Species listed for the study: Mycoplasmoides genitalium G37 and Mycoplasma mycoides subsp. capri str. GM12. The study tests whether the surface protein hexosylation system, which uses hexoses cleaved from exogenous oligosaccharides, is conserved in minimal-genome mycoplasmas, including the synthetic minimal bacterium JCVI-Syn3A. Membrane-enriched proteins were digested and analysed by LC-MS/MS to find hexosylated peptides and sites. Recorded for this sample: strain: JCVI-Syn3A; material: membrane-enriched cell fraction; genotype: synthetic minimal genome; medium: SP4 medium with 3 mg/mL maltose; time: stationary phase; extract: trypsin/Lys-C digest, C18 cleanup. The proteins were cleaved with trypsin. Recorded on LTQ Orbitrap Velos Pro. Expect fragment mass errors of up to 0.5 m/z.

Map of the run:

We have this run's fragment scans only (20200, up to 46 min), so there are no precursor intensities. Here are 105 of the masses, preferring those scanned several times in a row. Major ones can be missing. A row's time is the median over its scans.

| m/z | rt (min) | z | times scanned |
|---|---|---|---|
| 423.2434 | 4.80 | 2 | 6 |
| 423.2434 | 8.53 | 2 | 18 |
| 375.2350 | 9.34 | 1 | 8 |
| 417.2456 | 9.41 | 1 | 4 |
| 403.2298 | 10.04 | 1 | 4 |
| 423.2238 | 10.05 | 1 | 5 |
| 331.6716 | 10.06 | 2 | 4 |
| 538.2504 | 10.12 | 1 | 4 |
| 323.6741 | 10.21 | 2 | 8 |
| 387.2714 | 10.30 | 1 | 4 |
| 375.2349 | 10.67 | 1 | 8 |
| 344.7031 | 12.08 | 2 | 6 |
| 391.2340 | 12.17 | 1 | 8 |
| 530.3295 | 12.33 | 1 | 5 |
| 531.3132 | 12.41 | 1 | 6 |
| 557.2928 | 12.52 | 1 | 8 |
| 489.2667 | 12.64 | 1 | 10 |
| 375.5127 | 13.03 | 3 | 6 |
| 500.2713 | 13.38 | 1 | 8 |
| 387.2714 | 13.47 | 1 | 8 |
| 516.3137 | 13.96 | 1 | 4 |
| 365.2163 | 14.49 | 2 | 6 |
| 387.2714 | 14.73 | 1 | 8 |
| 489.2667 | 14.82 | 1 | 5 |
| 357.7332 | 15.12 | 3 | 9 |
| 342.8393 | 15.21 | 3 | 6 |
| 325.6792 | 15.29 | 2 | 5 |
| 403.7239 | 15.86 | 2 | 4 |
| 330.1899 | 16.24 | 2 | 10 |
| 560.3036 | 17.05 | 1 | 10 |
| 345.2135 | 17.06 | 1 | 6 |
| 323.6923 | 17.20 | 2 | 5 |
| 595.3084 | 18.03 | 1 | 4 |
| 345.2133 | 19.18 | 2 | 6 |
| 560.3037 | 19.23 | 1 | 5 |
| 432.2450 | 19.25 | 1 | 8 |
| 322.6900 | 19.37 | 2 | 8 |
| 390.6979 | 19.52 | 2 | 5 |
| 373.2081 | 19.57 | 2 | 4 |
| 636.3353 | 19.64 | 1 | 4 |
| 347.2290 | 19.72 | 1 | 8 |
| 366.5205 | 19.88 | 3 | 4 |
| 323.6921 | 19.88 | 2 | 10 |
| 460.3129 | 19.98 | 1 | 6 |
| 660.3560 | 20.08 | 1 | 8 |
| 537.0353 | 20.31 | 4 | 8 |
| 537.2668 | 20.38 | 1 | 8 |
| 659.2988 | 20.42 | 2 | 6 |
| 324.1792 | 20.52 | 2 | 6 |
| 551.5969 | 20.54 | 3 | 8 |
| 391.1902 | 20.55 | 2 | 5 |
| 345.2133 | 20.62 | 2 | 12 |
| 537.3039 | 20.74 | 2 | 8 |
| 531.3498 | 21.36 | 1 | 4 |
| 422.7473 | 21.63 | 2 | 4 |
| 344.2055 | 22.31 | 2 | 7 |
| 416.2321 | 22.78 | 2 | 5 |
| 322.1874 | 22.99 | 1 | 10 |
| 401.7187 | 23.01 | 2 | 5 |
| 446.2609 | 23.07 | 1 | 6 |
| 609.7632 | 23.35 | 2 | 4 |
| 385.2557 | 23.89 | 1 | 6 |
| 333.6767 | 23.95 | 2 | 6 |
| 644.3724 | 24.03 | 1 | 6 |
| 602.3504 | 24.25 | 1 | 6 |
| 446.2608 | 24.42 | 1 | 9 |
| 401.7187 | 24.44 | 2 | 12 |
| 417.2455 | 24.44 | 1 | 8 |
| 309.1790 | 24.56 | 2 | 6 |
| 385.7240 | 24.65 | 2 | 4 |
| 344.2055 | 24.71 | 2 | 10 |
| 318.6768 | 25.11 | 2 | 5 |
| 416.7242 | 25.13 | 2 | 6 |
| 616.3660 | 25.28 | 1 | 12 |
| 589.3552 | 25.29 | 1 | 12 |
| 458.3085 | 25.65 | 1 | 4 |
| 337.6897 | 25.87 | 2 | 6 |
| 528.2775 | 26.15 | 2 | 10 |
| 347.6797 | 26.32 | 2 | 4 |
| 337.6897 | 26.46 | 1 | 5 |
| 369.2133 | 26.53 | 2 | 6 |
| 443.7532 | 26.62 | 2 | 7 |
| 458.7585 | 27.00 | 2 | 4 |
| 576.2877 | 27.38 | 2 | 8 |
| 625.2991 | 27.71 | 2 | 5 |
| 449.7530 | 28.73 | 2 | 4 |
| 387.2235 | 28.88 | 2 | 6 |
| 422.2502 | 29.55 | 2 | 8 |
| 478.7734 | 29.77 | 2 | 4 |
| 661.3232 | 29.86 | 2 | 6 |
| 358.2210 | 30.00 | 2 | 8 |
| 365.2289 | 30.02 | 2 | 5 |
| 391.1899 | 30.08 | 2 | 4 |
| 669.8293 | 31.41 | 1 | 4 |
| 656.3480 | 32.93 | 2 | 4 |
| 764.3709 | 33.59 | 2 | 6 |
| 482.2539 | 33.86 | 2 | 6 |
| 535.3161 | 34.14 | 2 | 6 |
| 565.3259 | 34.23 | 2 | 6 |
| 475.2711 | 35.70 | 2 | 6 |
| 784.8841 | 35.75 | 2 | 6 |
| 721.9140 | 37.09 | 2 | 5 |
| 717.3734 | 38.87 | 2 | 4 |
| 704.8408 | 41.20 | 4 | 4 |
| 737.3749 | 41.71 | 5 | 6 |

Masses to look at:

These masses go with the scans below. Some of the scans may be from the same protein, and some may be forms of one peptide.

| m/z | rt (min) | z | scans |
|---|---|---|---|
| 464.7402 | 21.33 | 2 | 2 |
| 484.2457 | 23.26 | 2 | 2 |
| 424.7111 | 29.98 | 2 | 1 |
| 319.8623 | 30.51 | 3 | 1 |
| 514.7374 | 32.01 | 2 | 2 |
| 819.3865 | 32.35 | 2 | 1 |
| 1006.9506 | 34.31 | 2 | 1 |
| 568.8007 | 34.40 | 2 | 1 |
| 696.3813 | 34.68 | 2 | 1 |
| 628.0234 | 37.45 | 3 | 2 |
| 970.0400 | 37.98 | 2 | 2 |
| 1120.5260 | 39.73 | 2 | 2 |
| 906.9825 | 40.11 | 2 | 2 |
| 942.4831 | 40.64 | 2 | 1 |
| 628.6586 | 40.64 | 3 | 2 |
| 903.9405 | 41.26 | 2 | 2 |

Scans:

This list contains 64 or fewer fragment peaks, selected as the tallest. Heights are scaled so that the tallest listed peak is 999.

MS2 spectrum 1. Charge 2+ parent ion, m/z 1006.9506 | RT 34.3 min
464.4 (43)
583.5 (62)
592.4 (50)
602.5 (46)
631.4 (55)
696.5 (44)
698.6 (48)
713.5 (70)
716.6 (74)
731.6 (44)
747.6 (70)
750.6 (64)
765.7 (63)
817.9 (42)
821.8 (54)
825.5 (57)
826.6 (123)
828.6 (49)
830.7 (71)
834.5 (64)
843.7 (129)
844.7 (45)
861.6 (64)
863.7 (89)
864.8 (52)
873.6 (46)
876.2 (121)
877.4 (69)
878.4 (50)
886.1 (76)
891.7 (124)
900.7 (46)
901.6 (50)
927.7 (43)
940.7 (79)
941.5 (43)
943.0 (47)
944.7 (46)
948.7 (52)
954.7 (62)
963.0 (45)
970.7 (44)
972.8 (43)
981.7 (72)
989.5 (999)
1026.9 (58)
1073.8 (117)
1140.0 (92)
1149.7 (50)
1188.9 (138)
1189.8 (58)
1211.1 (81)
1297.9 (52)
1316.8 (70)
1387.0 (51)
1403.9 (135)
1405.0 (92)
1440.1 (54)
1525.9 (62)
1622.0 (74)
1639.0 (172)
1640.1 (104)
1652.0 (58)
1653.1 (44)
Potential peptides:
1) DFVTFSQDENNNNINNK - 99%
Source protein: Peptide deformylase (def, A0AAE2JTC8, Mycoplasma mycoides)
Peak labels: b14 = 1639.0 | y10 = 1188.9 | y12 = 1403.9 | y14^2 = 826.6 | y15^2 = 876.2 | y9 = 1073.8 | b14 13C = 1640.1 | y12 13C = 1405.0 | b8 = 940.7 | y6 = 716.6 | b14-NH3 = 1622.0 | y7 = 830.7 | y11 = 1316.8 | b13 = 1525.9 | y14 = 1652.0 | y10 13C = 1189.8 | b7 = 825.5 | b11 = 1297.9 | y6-H2O = 698.6 | y5 = 602.5 | y8 = 944.7 | y14 13C = 1653.1 | b8 13C = 941.5 | y8-NH3 = 927.7

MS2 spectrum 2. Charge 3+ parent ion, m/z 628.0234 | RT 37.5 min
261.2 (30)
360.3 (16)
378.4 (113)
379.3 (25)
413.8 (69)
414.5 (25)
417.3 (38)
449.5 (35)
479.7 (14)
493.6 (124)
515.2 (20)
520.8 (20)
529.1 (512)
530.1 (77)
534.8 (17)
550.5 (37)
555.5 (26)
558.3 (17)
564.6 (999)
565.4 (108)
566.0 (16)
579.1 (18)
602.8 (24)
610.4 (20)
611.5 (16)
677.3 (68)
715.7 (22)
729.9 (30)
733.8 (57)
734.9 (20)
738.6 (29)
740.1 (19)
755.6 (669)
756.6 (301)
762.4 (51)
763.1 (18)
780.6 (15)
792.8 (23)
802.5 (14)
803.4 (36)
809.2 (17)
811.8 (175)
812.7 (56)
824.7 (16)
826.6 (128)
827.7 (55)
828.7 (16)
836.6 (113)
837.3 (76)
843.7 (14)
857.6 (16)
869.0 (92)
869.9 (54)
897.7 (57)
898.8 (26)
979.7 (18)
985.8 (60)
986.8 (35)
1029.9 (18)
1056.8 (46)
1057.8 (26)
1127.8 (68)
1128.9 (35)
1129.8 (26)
Potential peptides:
1) DYLRPAVGLAAPQIGVNK - 99%
Source protein: Peptide deformylase (def, A0AAE2JTC8, Mycoplasma mycoides)
Peak labels: b11^2 = 564.6 | y7 = 755.6 | b10^2 = 529.1 | y7 13C = 756.6 | b16^2 = 811.8 | y8 = 826.6 | b9^2 = 493.6 | y7^2 = 378.4 | b17^2 = 869.0 | y8^2 = 413.8 | b11 = 1127.8 | b9 = 985.8 | b14^2 = 733.8 | y9 = 897.7 | y8 13C = 827.7 | b15^2 = 762.4 | b10 = 1056.8 | y4 = 417.3 | b9 13C = 986.8 | y9^2 = 449.5 | b11 13C = 1128.9 | y7-NH3 = 738.6 | b10 13C = 1057.8 | y9 13C = 898.8

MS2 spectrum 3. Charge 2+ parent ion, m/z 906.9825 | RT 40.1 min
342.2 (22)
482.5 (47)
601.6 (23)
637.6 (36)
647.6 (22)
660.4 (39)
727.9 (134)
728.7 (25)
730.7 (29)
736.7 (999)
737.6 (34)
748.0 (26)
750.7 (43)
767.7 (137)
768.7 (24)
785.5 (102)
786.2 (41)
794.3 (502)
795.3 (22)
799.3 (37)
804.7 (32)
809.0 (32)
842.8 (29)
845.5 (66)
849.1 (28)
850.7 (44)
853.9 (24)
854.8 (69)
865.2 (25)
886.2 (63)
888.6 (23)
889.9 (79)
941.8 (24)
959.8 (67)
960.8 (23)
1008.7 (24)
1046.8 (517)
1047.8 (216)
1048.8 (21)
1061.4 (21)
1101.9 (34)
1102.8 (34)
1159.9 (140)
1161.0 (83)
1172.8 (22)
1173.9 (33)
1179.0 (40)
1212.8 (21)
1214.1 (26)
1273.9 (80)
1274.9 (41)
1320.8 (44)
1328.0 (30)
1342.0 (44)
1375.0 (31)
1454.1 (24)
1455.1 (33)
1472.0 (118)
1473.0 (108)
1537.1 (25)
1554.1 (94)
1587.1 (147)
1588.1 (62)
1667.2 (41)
Potential peptides:
1) IIDPTNLSNN(deam)EELVLK - 85%
2) IIDPTNLSN(deam)NEELVLK - 10%
Too few site-determining ions to place the modification firmly.
Source protein: Peptide deformylase (def, A0AAE2JTC8, Mycoplasma mycoides)
Peak labels (best match): y13^2 = 736.7 | y9 = 1046.8 | y14^2 = 794.3 | y9 13C = 1047.8 | y14 = 1587.1 | y10 = 1159.9 | b7 = 767.7 | y13-H2O^2 = 727.9 | y13 = 1472.0 | y13 13C = 1473.0 | b14 = 1554.1 | y10 13C = 1161.0 | y11 = 1273.9 | b8 = 854.8 | y8 = 959.8 | y14 13C = 1588.1 | b12 = 1342.0 | y15^2 = 850.7 | b7-NH3 = 750.7 | b15 = 1667.2 | y11 13C = 1274.9 | y12 = 1375.0 | y6 = 730.7 | b14-NH3 = 1537.1 | b7 13C = 768.7 | y13-H2O = 1454.1 | y8-H2O = 941.8 | y8 13C = 960.8 | y5 = 601.6 | b11 = 1212.8

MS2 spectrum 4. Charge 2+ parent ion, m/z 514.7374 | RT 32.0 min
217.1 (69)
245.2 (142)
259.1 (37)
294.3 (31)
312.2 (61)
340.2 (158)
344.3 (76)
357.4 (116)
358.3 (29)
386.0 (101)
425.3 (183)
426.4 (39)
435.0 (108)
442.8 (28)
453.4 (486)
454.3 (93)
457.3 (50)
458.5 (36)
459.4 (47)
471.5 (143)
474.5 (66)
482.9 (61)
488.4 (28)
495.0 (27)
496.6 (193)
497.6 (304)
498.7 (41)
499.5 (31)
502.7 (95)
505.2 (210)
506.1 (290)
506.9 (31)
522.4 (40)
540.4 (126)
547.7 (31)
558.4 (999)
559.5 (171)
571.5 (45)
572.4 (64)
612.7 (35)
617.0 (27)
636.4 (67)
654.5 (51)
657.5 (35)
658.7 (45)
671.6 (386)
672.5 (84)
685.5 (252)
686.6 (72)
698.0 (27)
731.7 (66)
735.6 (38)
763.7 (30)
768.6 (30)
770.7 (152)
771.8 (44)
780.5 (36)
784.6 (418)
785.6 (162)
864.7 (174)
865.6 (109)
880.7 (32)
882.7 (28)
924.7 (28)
Potential peptides:
1) DEVNNYFK - 98%
Source protein: Ribonuclease R (rnr, A0AAE2JSU7, Mycoplasma mycoides)
Peak labels: y6 = 784.6 | precursor-H2O^2 = 506.1 | y5 = 685.5 | y6 13C = 785.6 | b2 = 245.2 | b3 = 344.3 | y5 13C = 686.6 | a2 = 217.1 | b5 = 572.4 | y3 = 457.3 | y4 = 571.5 | b6 = 735.6 | y2 = 294.3

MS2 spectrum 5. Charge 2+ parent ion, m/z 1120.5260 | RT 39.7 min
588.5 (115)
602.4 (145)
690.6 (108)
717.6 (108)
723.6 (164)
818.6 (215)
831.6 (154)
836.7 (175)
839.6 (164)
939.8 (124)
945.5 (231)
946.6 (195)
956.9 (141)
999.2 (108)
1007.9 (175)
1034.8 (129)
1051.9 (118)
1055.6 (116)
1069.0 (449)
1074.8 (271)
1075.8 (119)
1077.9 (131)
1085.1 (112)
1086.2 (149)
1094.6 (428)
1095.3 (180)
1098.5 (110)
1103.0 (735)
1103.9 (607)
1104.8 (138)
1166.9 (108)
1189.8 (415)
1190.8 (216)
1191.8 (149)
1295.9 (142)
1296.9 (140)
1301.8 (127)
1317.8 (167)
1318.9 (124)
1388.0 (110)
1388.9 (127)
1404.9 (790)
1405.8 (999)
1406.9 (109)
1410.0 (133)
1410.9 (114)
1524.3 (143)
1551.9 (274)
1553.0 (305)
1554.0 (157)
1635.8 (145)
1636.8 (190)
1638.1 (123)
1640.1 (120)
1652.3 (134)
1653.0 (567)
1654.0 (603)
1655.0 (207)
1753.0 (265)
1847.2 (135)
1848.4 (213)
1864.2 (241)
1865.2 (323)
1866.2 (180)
Potential peptides:
1) LIDFVTFSQDENNN(deam)NINNK - 40%
2) LIDFVTFSQDENNNN(deam)INNK - 15%
3) LIDFVTFSQDENN(deam)NNINNK - 15%
4) LIDFVTFSQDENNNNINN(deam)K - 10%
5) something else - 20%
Too few site-determining ions to place the modification firmly.
Source protein: Peptide deformylase (def, A0AAE2JTC8, Mycoplasma mycoides), if the peptide is right
Peak labels (best match): y12 = 1404.9 | y14 13C = 1654.0 | y14 = 1653.0 | y10 = 1189.8 | y13 13C = 1553.0 | y13 = 1551.9 | y9 = 1074.8 | b15 = 1753.0 | y8 = 945.5 | y10 13C = 1190.8 | b7-H2O = 818.6 | b7 = 836.7 | y17^2 = 1007.9 | y11 = 1317.8 | y7 = 831.6 | y5 = 602.4 | y14-NH3 = 1635.8 | b11 = 1295.9 | b11 13C = 1296.9 | b12 = 1410.0 | b9-NH3 = 1034.8 | y11 13C = 1318.9 | y9 13C = 1075.8 | b9 = 1051.9 | b5 = 588.5 | b12 13C = 1410.9 | b10 = 1166.9 | y6 = 717.6

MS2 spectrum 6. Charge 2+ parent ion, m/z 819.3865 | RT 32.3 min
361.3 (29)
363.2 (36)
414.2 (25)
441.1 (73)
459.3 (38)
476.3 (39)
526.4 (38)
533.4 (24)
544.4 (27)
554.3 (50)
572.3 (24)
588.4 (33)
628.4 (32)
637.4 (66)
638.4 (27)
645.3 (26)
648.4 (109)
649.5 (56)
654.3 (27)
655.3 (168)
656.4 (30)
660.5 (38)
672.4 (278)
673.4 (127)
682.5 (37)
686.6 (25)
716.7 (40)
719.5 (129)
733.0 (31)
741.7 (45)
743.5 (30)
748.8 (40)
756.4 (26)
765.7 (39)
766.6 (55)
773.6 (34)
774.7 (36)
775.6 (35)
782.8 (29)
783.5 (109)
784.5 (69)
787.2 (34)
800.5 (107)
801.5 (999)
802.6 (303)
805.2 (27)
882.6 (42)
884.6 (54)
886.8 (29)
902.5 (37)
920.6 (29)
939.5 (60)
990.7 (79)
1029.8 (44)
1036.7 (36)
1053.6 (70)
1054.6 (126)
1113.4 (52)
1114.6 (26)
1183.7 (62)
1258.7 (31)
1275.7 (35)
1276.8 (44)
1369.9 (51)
Potential peptides:
1) GVIDAENGYAN(deam)GISEK - 98%
Source protein: Peptide methionine sulfoxide reductase MsrA (msrA, A0AAE2JTE4, Mycoplasma mycoides)
Peak labels: y7 = 719.5 | y6 = 648.4 | b10 = 990.7 | y10 = 1053.6 | y9 = 939.5 | y6 13C = 649.5 | y8 = 882.6 | y4 = 476.3 | y4-NH3 = 459.3 | b7-NH3 = 682.5 | b9-NH3 = 902.5 | y10-NH3 = 1036.7 | y3 = 363.2 | b13 = 1275.7 | b13-NH3 = 1258.7 | y5 = 533.4

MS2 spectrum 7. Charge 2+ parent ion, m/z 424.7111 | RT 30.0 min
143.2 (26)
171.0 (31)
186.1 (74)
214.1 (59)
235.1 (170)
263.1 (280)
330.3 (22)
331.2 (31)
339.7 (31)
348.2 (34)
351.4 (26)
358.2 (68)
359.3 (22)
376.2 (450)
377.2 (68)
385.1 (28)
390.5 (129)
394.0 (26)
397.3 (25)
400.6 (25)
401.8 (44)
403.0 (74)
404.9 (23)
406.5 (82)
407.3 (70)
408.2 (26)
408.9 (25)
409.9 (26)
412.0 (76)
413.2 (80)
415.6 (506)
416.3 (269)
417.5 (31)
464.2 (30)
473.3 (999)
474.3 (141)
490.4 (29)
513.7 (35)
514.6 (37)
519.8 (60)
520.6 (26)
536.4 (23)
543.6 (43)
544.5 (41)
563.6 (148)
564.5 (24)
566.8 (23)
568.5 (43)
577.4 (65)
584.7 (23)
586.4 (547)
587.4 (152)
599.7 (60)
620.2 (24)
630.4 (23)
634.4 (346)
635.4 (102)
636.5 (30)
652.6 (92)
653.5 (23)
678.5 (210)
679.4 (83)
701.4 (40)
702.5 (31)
Potential peptides:
1) DFIPNDK - 90%
Source protein: Ribonuclease R (rnr, A0AAE2JSU7, Mycoplasma mycoides)
Peak labels: y4 = 473.3 | y5 = 586.4 | precursor-H2O^2 = 415.6 | y3 or b3 = 376.2 | b2 = 263.1 | a2 = 235.1 | y5 13C = 587.4 | y4 13C = 474.3 | a3 = 348.2

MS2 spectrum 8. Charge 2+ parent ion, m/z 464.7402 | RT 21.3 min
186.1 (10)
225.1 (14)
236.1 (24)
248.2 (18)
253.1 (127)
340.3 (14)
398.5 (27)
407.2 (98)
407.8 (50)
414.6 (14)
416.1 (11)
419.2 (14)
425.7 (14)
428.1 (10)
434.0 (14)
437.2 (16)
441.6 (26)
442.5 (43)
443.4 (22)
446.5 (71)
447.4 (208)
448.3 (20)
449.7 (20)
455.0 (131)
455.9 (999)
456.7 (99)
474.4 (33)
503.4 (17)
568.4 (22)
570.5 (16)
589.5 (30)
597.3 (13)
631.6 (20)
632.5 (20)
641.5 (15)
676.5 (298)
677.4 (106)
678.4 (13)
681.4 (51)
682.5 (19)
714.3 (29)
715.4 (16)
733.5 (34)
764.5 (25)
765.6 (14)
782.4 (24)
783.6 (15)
Potential peptides:
1) DHSDIITK - 99%
Source protein: Chromosomal replication initiator protein DnaA (dnaA, Q6MUM7, Mycoplasma mycoides)
Peak labels: precursor-H2O^2 = 455.9 | y6 = 676.5 | b4 = 455.0 | b2 = 253.1 | y6 13C = 677.4 | y7^2 = 407.2 | b6 = 681.4 | y4 = 474.4 | y5 = 589.5 | b7-H2O = 764.5 | b7 = 782.4 | b5 = 568.4 | b6 13C = 682.5 | b7 13C = 783.6 | b7-H2O 13C = 765.6

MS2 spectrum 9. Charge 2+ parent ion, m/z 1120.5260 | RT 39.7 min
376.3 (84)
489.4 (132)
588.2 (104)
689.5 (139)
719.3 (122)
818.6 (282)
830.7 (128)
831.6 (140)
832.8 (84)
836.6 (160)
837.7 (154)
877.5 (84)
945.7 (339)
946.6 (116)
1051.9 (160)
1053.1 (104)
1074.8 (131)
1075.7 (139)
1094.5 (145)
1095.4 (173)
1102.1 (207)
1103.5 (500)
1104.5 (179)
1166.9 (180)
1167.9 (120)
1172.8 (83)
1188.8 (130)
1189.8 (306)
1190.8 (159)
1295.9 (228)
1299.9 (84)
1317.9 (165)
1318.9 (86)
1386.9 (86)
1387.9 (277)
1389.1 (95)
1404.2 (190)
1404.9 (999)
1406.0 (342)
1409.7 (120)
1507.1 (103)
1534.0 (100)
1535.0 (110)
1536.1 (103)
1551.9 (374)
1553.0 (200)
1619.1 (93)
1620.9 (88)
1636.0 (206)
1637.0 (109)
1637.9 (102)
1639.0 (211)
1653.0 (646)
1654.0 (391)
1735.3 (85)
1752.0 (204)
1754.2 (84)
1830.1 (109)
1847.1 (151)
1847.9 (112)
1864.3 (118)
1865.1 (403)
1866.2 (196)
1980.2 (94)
Potential peptides:
1) LIDFVTFSQDENNNNIN(deam)NK - 45%
2) LIDFVTFSQDENNNNINN(deam)K - 35%
3) LIDFVTFSQDENNNN(deam)INNK - 15%
Too few site-determining ions to place the modification firmly.
Source protein: Peptide deformylase (def, A0AAE2JTC8, Mycoplasma mycoides)
Peak labels (best match): y12 = 1404.9 | y14 = 1653.0 | b16 = 1865.1 | y14 13C = 1654.0 | y13 = 1551.9 | y12 13C = 1406.0 | y8 = 945.7 | y10 = 1189.8 | y12-NH3 = 1387.9 | b11 = 1295.9 | y14-NH3 = 1636.0 | y15 or b15 = 1752.0 | y13 13C = 1553.0 | b16 13C = 1866.2 | b10 = 1166.9 | y11 = 1317.9 | b9 = 1051.9 | b7 = 836.6 | y10 13C = 1190.8 | b16-H2O = 1847.1 | y7 = 831.6 | y4 or b4 = 489.4 | y9 = 1074.8 | b10 13C = 1167.9 | y8 13C = 946.6 | b16-H2O 13C = 1847.9 | y13-NH3 = 1535.0 | y14-NH3 13C = 1637.0 | y13-NH3 13C = 1536.1 | y13-H2O = 1534.0 | y12-NH3 13C = 1389.1 | b17 = 1980.2 | y11 13C = 1318.9 | y12-H2O = 1386.9 | y7 13C = 832.8 | y11-H2O = 1299.9 | y10-NH3 = 1172.8

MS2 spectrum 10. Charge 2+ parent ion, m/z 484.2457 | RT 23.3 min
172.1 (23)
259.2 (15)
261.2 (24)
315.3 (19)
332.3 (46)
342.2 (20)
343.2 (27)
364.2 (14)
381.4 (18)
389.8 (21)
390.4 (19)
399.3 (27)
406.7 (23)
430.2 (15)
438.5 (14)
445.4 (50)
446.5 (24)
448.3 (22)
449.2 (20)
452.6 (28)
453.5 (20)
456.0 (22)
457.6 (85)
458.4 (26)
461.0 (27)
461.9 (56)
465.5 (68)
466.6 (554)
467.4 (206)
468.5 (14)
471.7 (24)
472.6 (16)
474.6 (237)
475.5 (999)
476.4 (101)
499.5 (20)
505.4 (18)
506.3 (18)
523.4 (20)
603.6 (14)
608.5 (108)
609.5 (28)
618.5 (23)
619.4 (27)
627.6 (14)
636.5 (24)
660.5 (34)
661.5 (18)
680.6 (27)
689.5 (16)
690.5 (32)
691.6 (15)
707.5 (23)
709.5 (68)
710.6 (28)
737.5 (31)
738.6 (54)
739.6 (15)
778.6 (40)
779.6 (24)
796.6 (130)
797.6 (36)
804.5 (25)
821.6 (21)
Potential peptides:
1) GNSTYLANK - 99%
Source protein: Ribonuclease R (rnr, A0AAE2JSU7, Mycoplasma mycoides)
Peak labels: precursor-H2O^2 = 475.5 | y7 = 796.6 | y5 = 608.5 | y6 = 709.5 | y4 = 445.4 | y3 = 332.3 | y7 13C = 797.6 | b7-NH3 = 690.5 | y6 13C = 710.6 | y5 13C = 609.5 | b6-NH3 = 619.4 | b4-NH3 = 343.2 | b8-NH3 = 804.5 | b6 = 636.5 | y2 = 261.2 | b7 = 707.5 | b6-H2O = 618.5 | b8 = 821.6 | b4-H2O = 342.2 | b5 = 523.4

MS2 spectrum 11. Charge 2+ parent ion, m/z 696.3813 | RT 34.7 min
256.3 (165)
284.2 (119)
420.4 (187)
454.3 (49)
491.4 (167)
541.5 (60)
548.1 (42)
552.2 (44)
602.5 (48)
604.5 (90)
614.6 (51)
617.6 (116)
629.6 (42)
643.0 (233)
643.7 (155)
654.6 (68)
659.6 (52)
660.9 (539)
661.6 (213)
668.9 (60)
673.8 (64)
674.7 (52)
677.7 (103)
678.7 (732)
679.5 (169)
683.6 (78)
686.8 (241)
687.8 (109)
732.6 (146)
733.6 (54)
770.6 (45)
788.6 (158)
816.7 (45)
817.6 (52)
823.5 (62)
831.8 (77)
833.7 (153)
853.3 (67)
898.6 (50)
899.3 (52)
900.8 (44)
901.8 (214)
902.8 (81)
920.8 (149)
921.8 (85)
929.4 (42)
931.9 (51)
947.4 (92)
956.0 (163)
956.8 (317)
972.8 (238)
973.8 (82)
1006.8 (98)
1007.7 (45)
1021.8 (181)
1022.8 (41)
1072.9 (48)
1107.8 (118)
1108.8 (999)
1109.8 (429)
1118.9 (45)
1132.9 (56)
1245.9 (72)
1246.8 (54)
Potential peptides:
1) (cam)-LISTSTQIAC(cam)LK - 70%
2) something else - 30%
Source protein: Peptide deformylase (def, A0AAE2JTC8, Mycoplasma mycoides), if the peptide is right
Peak labels: y10 = 1108.8 | y10 13C = 1109.8 | b9 = 972.8 | b8 = 901.8 | y3 = 420.4 | y9 = 1021.8 | y4 = 491.4 | a2 = 256.3 | b7 = 788.6 | y7 = 833.7 | y8 = 920.8 | y6 = 732.6 | b2 = 284.2 | y5 = 604.5 | y8 13C = 921.8 | b9 13C = 973.8 | b8 13C = 902.8 | b11 = 1245.9 | b5-H2O = 541.5 | b10 = 1132.9 | y6 13C = 733.6 | b11 13C = 1246.8 | b4-H2O = 454.3 | b7-H2O = 770.6 | y7-NH3 = 816.7 | y9 13C = 1022.8

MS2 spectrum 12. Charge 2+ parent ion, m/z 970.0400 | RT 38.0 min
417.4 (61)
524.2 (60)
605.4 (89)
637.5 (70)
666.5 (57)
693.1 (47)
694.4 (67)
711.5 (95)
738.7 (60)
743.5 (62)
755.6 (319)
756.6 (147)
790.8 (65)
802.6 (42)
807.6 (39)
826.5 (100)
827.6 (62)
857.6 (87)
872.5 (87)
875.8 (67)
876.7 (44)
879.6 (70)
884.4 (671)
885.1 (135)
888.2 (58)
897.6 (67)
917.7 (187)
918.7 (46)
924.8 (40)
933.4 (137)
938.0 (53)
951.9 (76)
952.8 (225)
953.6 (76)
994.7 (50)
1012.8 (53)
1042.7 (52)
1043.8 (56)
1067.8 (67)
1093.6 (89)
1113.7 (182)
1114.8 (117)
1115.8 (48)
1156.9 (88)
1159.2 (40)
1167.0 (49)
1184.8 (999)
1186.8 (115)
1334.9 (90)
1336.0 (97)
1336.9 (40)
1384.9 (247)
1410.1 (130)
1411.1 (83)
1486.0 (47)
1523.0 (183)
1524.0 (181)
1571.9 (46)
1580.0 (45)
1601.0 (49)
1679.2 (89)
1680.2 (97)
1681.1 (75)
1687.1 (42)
Relative to scan 2, the neutral mass is about 57.02 Da heavier. The peaks in common include scan 2's y4, y7, y8 and y9. Moved by the same mass: that scan's b9 to 1042.7, b10 to 1113.7, b11 to 1184.8.
Potential peptides:
1) (cam)-DYLRPAVGLAAPQIGVNK - 70%
2) D(cam)YLRPAVGLAAPQIGVNK - 15%
Too few site-determining ions to place the modification firmly.
Source protein: Peptide deformylase (def, A0AAE2JTC8, Mycoplasma mycoides)
Peak labels (best match): b11 = 1184.8 | y17^2 = 884.4 | y7 = 755.6 | b14 = 1523.0 | b10 = 1113.7 | b14 13C = 1524.0 | y7 13C = 756.6 | b10 13C = 1114.8 | y8 = 826.5 | b16 13C = 1680.2 | y14 = 1334.9 | b16 = 1679.2 | b4 = 605.4 | b7 = 872.5 | y9-H2O = 879.6 | y11 = 1067.8 | y9 = 897.6 | y8 13C = 827.6 | y4 = 417.4 | b9 = 1042.7 | b15 = 1580.0 | y16^2 = 802.6

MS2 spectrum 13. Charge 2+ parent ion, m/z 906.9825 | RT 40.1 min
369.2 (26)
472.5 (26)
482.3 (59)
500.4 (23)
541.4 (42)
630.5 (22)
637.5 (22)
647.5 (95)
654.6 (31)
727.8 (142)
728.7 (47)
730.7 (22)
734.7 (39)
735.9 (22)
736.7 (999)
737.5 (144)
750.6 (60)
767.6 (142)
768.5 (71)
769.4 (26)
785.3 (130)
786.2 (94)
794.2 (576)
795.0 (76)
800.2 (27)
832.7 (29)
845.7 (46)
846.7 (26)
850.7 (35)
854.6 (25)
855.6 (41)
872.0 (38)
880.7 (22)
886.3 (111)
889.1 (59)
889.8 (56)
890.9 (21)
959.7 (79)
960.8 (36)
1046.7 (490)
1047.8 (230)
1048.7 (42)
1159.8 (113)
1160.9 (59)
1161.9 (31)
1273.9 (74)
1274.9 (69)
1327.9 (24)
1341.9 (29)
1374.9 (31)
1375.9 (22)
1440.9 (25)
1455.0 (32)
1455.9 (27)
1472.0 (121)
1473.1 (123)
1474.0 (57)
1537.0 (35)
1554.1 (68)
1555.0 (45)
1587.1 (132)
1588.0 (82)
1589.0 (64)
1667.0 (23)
The same precursor as scan 3 and at about the same time. Shared peaks include scan 3's y10, y11, y12, y13, y13^2, y14, y14^2 and y15^2.
Potential peptides:
1) IIDPTNLSNN(deam)EELVLK - 80%
2) IIDPTNLSN(deam)NEELVLK - 15%
Too few site-determining ions to place the modification firmly.
Source protein: Peptide deformylase (def, A0AAE2JTC8, Mycoplasma mycoides)
Peak labels (best match): y13^2 = 736.7 | y14^2 = 794.2 | y9 = 1046.7 | y9 13C = 1047.8 | y13-H2O^2 = 727.8 | b7 = 767.6 | y14 = 1587.1 | y14-H2O^2 = 785.3 | y13 13C = 1473.1 | y13 = 1472.0 | y10 = 1159.8 | y14 13C = 1588.0 | y8 = 959.7 | y11 = 1273.9 | b7 13C = 768.5 | y11 13C = 1274.9 | b14 = 1554.1 | b7-NH3 = 750.6 | y10 13C = 1160.9 | y7 = 845.7 | b14 13C = 1555.0 | y8 13C = 960.8 | y15^2 = 850.7 | b14-NH3 = 1537.0 | b6 = 654.6 | y12 = 1374.9 | b12 = 1341.9 | y4 = 472.5 | y7 13C = 846.7 | b8 = 854.6 | b15 = 1667.0 | y6 = 730.7 | y12 13C = 1375.9

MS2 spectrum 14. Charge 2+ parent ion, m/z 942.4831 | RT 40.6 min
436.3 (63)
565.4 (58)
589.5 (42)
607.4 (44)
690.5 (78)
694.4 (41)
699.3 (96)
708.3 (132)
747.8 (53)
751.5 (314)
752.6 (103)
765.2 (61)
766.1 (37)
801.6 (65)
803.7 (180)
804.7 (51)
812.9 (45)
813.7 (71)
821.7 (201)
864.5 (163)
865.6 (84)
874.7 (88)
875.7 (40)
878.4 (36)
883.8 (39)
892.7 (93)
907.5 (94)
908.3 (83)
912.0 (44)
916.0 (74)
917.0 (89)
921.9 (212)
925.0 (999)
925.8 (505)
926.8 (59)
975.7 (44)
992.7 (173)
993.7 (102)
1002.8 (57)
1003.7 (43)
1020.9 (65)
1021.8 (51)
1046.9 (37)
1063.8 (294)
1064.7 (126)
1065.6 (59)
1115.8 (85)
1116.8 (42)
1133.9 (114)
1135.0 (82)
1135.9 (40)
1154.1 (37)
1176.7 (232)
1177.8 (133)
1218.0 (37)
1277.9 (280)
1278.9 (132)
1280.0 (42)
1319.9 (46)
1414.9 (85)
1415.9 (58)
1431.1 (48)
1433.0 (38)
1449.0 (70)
Potential peptides:
1) EILNHTLAQIGEEFGGR - 99%
Source protein: Chromosomal replication initiator protein DnaA (dnaA, Q6MUM7, Mycoplasma mycoides)
Peak labels: y7 = 751.5 | y10 = 1063.8 | y12 = 1277.9 | y11 = 1176.7 | b7 = 821.7 | b7-H2O = 803.7 | y9 = 992.7 | y8 = 864.5 | y11 13C = 1177.8 | y13^2 or b6 = 708.3 | y12 13C = 1278.9 | y10 13C = 1064.7 | b10 = 1133.9 | y7 13C = 752.6 | y9 13C = 993.7 | b8 = 892.7 | b8-H2O = 874.7 | b10-H2O = 1115.8 | y13 = 1414.9 | y8 13C = 865.6 | b10 13C = 1135.0 | b6-H2O = 690.5 | b13 = 1449.0 | b9 = 1020.9 | y4 = 436.3 | y14^2 = 765.2 | y13 13C = 1415.9 | y5 = 565.4 | b9-H2O = 1002.8 | b9 13C = 1021.8 | b13-H2O = 1431.1 | b12 = 1319.9 | b5 = 607.4 | y9-NH3 = 975.7 | b5-H2O = 589.5 | y6 = 694.4

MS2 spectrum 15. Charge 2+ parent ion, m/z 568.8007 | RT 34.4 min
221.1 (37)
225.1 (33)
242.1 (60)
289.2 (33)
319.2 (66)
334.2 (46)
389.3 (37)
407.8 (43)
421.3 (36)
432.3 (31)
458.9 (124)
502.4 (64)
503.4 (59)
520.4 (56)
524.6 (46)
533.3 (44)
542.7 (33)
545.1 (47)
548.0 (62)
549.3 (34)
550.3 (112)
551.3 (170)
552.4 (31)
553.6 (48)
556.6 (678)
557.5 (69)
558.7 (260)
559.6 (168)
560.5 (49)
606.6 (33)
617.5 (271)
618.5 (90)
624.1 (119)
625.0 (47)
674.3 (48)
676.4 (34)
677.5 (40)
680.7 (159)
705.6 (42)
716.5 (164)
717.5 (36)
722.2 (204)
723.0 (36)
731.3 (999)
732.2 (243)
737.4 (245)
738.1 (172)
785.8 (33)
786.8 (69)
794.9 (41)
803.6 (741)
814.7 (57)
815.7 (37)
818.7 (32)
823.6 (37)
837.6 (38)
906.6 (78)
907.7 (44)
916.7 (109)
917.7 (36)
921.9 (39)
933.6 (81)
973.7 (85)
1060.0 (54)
Potential peptides:
1) YGISVNAIDGK - 99%
Source protein: Chromosomal replication initiator protein DnaA (dnaA, Q6MUM7, Mycoplasma mycoides)
Peak labels: y8 = 803.6 | y6 = 617.5 | y7 = 716.5 | y9^2 = 458.9 | y9 = 916.7 | y6 13C = 618.5 | y10 = 973.7 | b9 = 933.6 | y3 = 319.2 | b5-H2O = 502.4 | b5 = 520.4 | b7 = 705.6 | a7 = 677.5 | y7 13C = 717.5 | y9 13C = 917.7 | b4 = 421.3 | b8 = 818.7 | y4 = 432.3

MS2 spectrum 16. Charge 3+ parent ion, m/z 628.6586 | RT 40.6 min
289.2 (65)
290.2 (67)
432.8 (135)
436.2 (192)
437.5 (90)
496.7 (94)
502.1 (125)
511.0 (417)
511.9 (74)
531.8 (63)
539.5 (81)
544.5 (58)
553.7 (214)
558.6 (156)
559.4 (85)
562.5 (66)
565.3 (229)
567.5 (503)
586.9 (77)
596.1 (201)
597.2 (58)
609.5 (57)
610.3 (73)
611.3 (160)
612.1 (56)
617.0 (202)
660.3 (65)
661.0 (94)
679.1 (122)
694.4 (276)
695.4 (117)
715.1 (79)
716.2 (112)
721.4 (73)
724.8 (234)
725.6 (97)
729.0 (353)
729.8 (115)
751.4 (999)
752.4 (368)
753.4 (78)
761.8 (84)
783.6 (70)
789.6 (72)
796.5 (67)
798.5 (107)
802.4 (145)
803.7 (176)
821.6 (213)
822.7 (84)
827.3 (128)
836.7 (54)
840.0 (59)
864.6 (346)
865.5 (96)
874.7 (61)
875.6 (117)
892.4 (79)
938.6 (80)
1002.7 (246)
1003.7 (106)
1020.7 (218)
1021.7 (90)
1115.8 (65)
Same neutral mass as scan 14, at another charge and at about the same time. Shared peaks include scan 14's b9, y4, y5, y6, y7 and y8.
Potential peptides:
1) EILNHTLAQIGEEFGGR - 99%
Source protein: Chromosomal replication initiator protein DnaA (dnaA, Q6MUM7, Mycoplasma mycoides)
Peak labels: y7 = 751.4 | b10^2 = 567.5 | b9^2 = 511.0 | y7 13C = 752.4 | y8 = 864.6 | y6 = 694.4 | b13^2 = 724.8 | y5 = 565.3 | b9 = 1020.7 | b7 or y15^2 = 821.6 | b11^2 = 596.1 | y4 = 436.2 | b10-H2O^2 = 558.6 | y8^2 = 432.8 | b15^2 = 827.3 | b9-H2O^2 = 502.1 | y6 13C = 695.4 | b13-H2O^2 = 716.2 | b14^2 = 798.5 | y8 13C = 865.5 | y9^2 = 496.7 | b9 13C = 1021.7 | b11-H2O^2 = 586.9 | b14-H2O^2 = 789.6 | y3 = 289.2

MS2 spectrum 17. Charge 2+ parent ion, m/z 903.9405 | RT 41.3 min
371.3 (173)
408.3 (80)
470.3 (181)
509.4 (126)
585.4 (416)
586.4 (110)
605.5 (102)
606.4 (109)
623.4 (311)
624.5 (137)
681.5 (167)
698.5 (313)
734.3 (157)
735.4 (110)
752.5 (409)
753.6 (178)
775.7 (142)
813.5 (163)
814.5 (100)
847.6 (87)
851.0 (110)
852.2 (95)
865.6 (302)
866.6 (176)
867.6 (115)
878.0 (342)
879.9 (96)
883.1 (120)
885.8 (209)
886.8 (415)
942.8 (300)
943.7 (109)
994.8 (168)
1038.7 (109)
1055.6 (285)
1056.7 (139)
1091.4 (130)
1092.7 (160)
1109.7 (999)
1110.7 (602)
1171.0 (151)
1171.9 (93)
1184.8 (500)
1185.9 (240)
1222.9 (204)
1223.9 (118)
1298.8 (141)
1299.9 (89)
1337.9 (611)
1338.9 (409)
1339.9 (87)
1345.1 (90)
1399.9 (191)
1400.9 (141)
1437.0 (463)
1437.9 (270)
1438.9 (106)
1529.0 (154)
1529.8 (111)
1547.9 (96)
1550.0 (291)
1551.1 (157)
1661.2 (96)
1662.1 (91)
Potential peptides:
1) (cam)-AEIVDIDELENTFNK - 70%
2) something else - 30%
Source protein: HIT domain-containing protein (TS59_0546, A0AAE2EIU3, Mycoplasma mycoides), if the peptide is right
Peak labels: y9 = 1109.7 | y11 = 1337.9 | y9 13C = 1110.7 | b10 = 1184.8 | y12 = 1437.0 | b5 = 585.4 | y6 = 752.5 | y11 13C = 1338.9 | b6 = 698.5 | y5 = 623.4 | y7 = 865.6 | b8 = 942.8 | y13 = 1550.0 | b9 = 1055.6 | y12 13C = 1437.9 | b10 13C = 1185.9 | y10 = 1222.9 | b12 = 1399.9 | b4 = 470.3 | y6 13C = 753.6 | y7 13C = 866.6 | b3 = 371.3 | y8 = 994.8 | b7 = 813.5 | y9-NH3 = 1092.7 | y13 13C = 1551.1 | b13-H2O = 1529.0 | y13^2 = 775.7 | b11 = 1298.8 | b12 13C = 1400.9 | b9 13C = 1056.7 | y5 13C = 624.5 | y4 = 509.4 | y10 13C = 1223.9 | b5 13C = 586.4 | b8 13C = 943.7 | y5-NH3 = 606.4 | y5-H2O = 605.5 | b7 13C = 814.5 | b11 13C = 1299.9 | y7-H2O = 847.6 | y3 = 408.3

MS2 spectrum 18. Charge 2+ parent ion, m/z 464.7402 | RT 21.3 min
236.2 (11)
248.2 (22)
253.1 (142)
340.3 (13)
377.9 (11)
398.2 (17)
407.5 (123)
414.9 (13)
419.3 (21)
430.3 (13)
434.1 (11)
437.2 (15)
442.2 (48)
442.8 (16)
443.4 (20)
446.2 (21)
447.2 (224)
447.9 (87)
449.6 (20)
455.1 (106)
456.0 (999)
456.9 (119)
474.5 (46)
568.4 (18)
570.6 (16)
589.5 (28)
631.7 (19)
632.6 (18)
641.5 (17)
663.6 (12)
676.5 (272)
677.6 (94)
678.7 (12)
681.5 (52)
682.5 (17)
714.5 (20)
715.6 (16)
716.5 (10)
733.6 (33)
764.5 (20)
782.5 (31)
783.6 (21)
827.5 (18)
Same precursor as scan 8 and at about the same time. The peaks in common include scan 8's b2, b6, b7, y4, y5, y6 and y7^2.
Potential peptides:
1) DHSDIITK - 99%
Source protein: Chromosomal replication initiator protein DnaA (dnaA, Q6MUM7, Mycoplasma mycoides)
Peak labels: precursor-H2O^2 = 456.0 | y6 = 676.5 | b2 = 253.1 | y7^2 = 407.5 | y6 13C = 677.6 | b6 = 681.5 | y4 = 474.5 | b7 = 782.5 | y5 = 589.5 | y2 = 248.2 | b7-H2O = 764.5 | b6 13C = 682.5

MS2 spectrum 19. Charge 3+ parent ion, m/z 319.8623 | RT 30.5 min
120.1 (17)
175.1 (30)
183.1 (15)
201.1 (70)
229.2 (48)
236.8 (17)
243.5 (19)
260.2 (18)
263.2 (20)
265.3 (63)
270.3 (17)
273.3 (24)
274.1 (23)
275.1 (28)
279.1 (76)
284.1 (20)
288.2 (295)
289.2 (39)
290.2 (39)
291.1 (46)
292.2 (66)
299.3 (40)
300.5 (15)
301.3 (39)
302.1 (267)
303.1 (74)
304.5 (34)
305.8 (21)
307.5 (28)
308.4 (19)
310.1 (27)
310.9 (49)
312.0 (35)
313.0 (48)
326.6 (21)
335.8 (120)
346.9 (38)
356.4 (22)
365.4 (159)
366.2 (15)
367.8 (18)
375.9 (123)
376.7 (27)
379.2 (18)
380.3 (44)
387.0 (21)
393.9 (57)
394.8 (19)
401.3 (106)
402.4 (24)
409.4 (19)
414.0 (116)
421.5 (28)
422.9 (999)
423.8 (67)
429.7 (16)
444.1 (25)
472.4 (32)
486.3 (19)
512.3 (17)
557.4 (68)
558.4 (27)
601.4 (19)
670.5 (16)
Potential peptides:
1) LDKEALLR - 99%
Source protein: Ribonuclease R (rnr, A0AAE2JSU7, Mycoplasma mycoides)
Peak labels: y7^2 = 422.9 | y2 = 288.2 | y6^2 = 365.4 | b6^2 = 335.8 | y7-H2O^2 = 414.0 | y3 = 401.3 | b5 = 557.4 | b2 = 229.2 | y5^2 = 301.3 | y4 = 472.4 | y1 = 175.1 | b5 13C = 558.4 | y3 13C = 402.4

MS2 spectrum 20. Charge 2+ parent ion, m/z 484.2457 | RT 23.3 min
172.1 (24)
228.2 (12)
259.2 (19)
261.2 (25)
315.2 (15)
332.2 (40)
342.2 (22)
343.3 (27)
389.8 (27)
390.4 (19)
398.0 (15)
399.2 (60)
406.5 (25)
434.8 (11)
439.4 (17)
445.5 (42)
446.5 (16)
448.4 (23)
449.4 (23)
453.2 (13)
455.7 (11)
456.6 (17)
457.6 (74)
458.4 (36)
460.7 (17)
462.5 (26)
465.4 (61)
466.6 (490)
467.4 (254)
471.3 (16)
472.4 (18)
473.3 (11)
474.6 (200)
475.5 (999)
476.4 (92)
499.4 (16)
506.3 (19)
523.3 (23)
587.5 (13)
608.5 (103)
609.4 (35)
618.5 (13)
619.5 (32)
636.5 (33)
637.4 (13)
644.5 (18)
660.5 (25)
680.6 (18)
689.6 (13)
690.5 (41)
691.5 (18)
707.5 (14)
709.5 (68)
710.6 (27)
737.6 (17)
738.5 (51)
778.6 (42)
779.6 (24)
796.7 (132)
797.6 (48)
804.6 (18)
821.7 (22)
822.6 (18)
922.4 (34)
The same precursor as scan 10 and at about the same time. The peaks in common include that scan's b5, b6, b8, y2, y4, y5, y6 and y7.
Potential peptides:
1) GNSTYLANK - 99%
Source protein: Ribonuclease R (rnr, A0AAE2JSU7, Mycoplasma mycoides)
Peak labels: precursor-H2O^2 = 475.5 | y7 = 796.7 | y5 = 608.5 | y6 = 709.5 | y7 13C = 797.6 | y4 = 445.5 | y7-H2O = 778.6 | b7-NH3 = 690.5 | y5 13C = 609.4 | b6 = 636.5 | b6-NH3 = 619.5 | y6 13C = 710.6 | b4-NH3 = 343.3 | y2 = 261.2 | b2 = 172.1 | b5 = 523.3 | b8 = 821.7 | y4 13C = 446.5 | b6 13C = 637.4

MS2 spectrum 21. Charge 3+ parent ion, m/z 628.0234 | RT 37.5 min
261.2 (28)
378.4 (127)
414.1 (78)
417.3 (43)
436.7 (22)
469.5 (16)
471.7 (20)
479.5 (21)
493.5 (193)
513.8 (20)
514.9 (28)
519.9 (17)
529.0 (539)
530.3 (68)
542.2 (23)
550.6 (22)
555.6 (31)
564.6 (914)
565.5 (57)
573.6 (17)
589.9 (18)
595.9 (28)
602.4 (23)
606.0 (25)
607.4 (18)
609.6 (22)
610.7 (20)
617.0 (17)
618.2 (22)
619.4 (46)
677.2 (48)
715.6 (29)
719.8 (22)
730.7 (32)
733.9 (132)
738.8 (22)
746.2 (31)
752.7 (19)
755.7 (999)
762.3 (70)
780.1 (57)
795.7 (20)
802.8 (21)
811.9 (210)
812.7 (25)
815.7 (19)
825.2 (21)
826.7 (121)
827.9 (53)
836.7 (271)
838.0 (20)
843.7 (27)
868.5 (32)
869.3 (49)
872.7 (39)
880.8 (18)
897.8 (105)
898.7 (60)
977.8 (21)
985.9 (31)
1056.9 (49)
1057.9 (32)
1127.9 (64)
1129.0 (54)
The same precursor as scan 2 and at about the same time. The peaks in common include scan 2's b11^2, b14^2, b15^2, b16^2, y7, y7^2, y8 and y9.
Potential peptides:
1) DYLRPAVGLAAPQIGVNK - 99%
Source protein: Peptide deformylase (def, A0AAE2JTC8, Mycoplasma mycoides)
Peak labels: y7 = 755.7 | b11^2 = 564.6 | b10^2 = 529.0 | b16^2 = 811.9 | b9^2 = 493.5 | b14^2 = 733.9 | y7^2 = 378.4 | y8 = 826.7 | y9 = 897.8 | b15^2 = 762.3 | b11 = 1127.9 | y9 13C = 898.7 | b11 13C = 1129.0 | y8 13C = 827.9 | b10 = 1056.9 | b13^2 = 677.2 | b8 = 872.7 | b10 13C = 1057.9 | b9 = 985.9 | y15^2 = 746.2

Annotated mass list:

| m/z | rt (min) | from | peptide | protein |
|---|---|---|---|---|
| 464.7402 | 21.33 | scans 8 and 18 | DHSDIITK | dnaA |
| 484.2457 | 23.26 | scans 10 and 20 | GNSTYLANK | rnr |
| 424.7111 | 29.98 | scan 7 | DFIPNDK | rnr |
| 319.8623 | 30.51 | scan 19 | LDKEALLR | rnr |
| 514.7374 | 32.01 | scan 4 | DEVNNYFK | rnr |
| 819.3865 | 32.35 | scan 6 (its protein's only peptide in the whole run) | GVIDAENGYAN(deam)GISEK | msrA (rests on one peptide) |
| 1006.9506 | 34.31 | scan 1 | DFVTFSQDENNNNINNK | def |
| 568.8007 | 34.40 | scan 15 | YGISVNAIDGK | dnaA |
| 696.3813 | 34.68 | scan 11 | (cam)-LISTSTQIAC(cam)LK (uncertain) | def, if the peptide is right |
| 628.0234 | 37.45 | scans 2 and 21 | DYLRPAVGLAAPQIGVNK | def |
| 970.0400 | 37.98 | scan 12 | (cam)-DYLRPAVGLAAPQIGVNK (site uncertain) | def |
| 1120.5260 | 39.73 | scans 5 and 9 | LIDFVTFSQDENNNNIN(deam)NK (site uncertain) | def |
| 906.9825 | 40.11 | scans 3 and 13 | IIDPTNLSNN(deam)EELVLK (site uncertain) | def |
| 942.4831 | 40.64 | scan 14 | EILNHTLAQIGEEFGGR | dnaA |
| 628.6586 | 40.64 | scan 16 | EILNHTLAQIGEEFGGR | dnaA |
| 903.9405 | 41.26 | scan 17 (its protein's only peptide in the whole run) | (cam)-AEIVDIDELENTFNK (uncertain) | HIT domain-containing protein (A0AAE2EIU3), if the peptide is right (rests on one peptide) |

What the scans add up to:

- Scans 1, 2, 3, 9, 12, 13 and 21: 4 peptides of Peptide deformylase (def, A0AAE2JTC8, Mycoplasma mycoides). These scans cover residues 33-48 and 50-86 of its 200 residues. Scans 5 and 11 may belong here too.
- Scans 4, 7, 10, 19 and 20: 4 peptides of Ribonuclease R (rnr, A0AAE2JSU7, Mycoplasma mycoides). These scans cover residues 144-150, 295-311 and 367-374 of its 704 residues.
- Scans 8, 14, 15, 16 and 18: 3 peptides of Chromosomal replication initiator protein DnaA (dnaA, Q6MUM7, Mycoplasma mycoides). These scans cover residues 97-104, 369-379 and 398-414 of its 450 residues.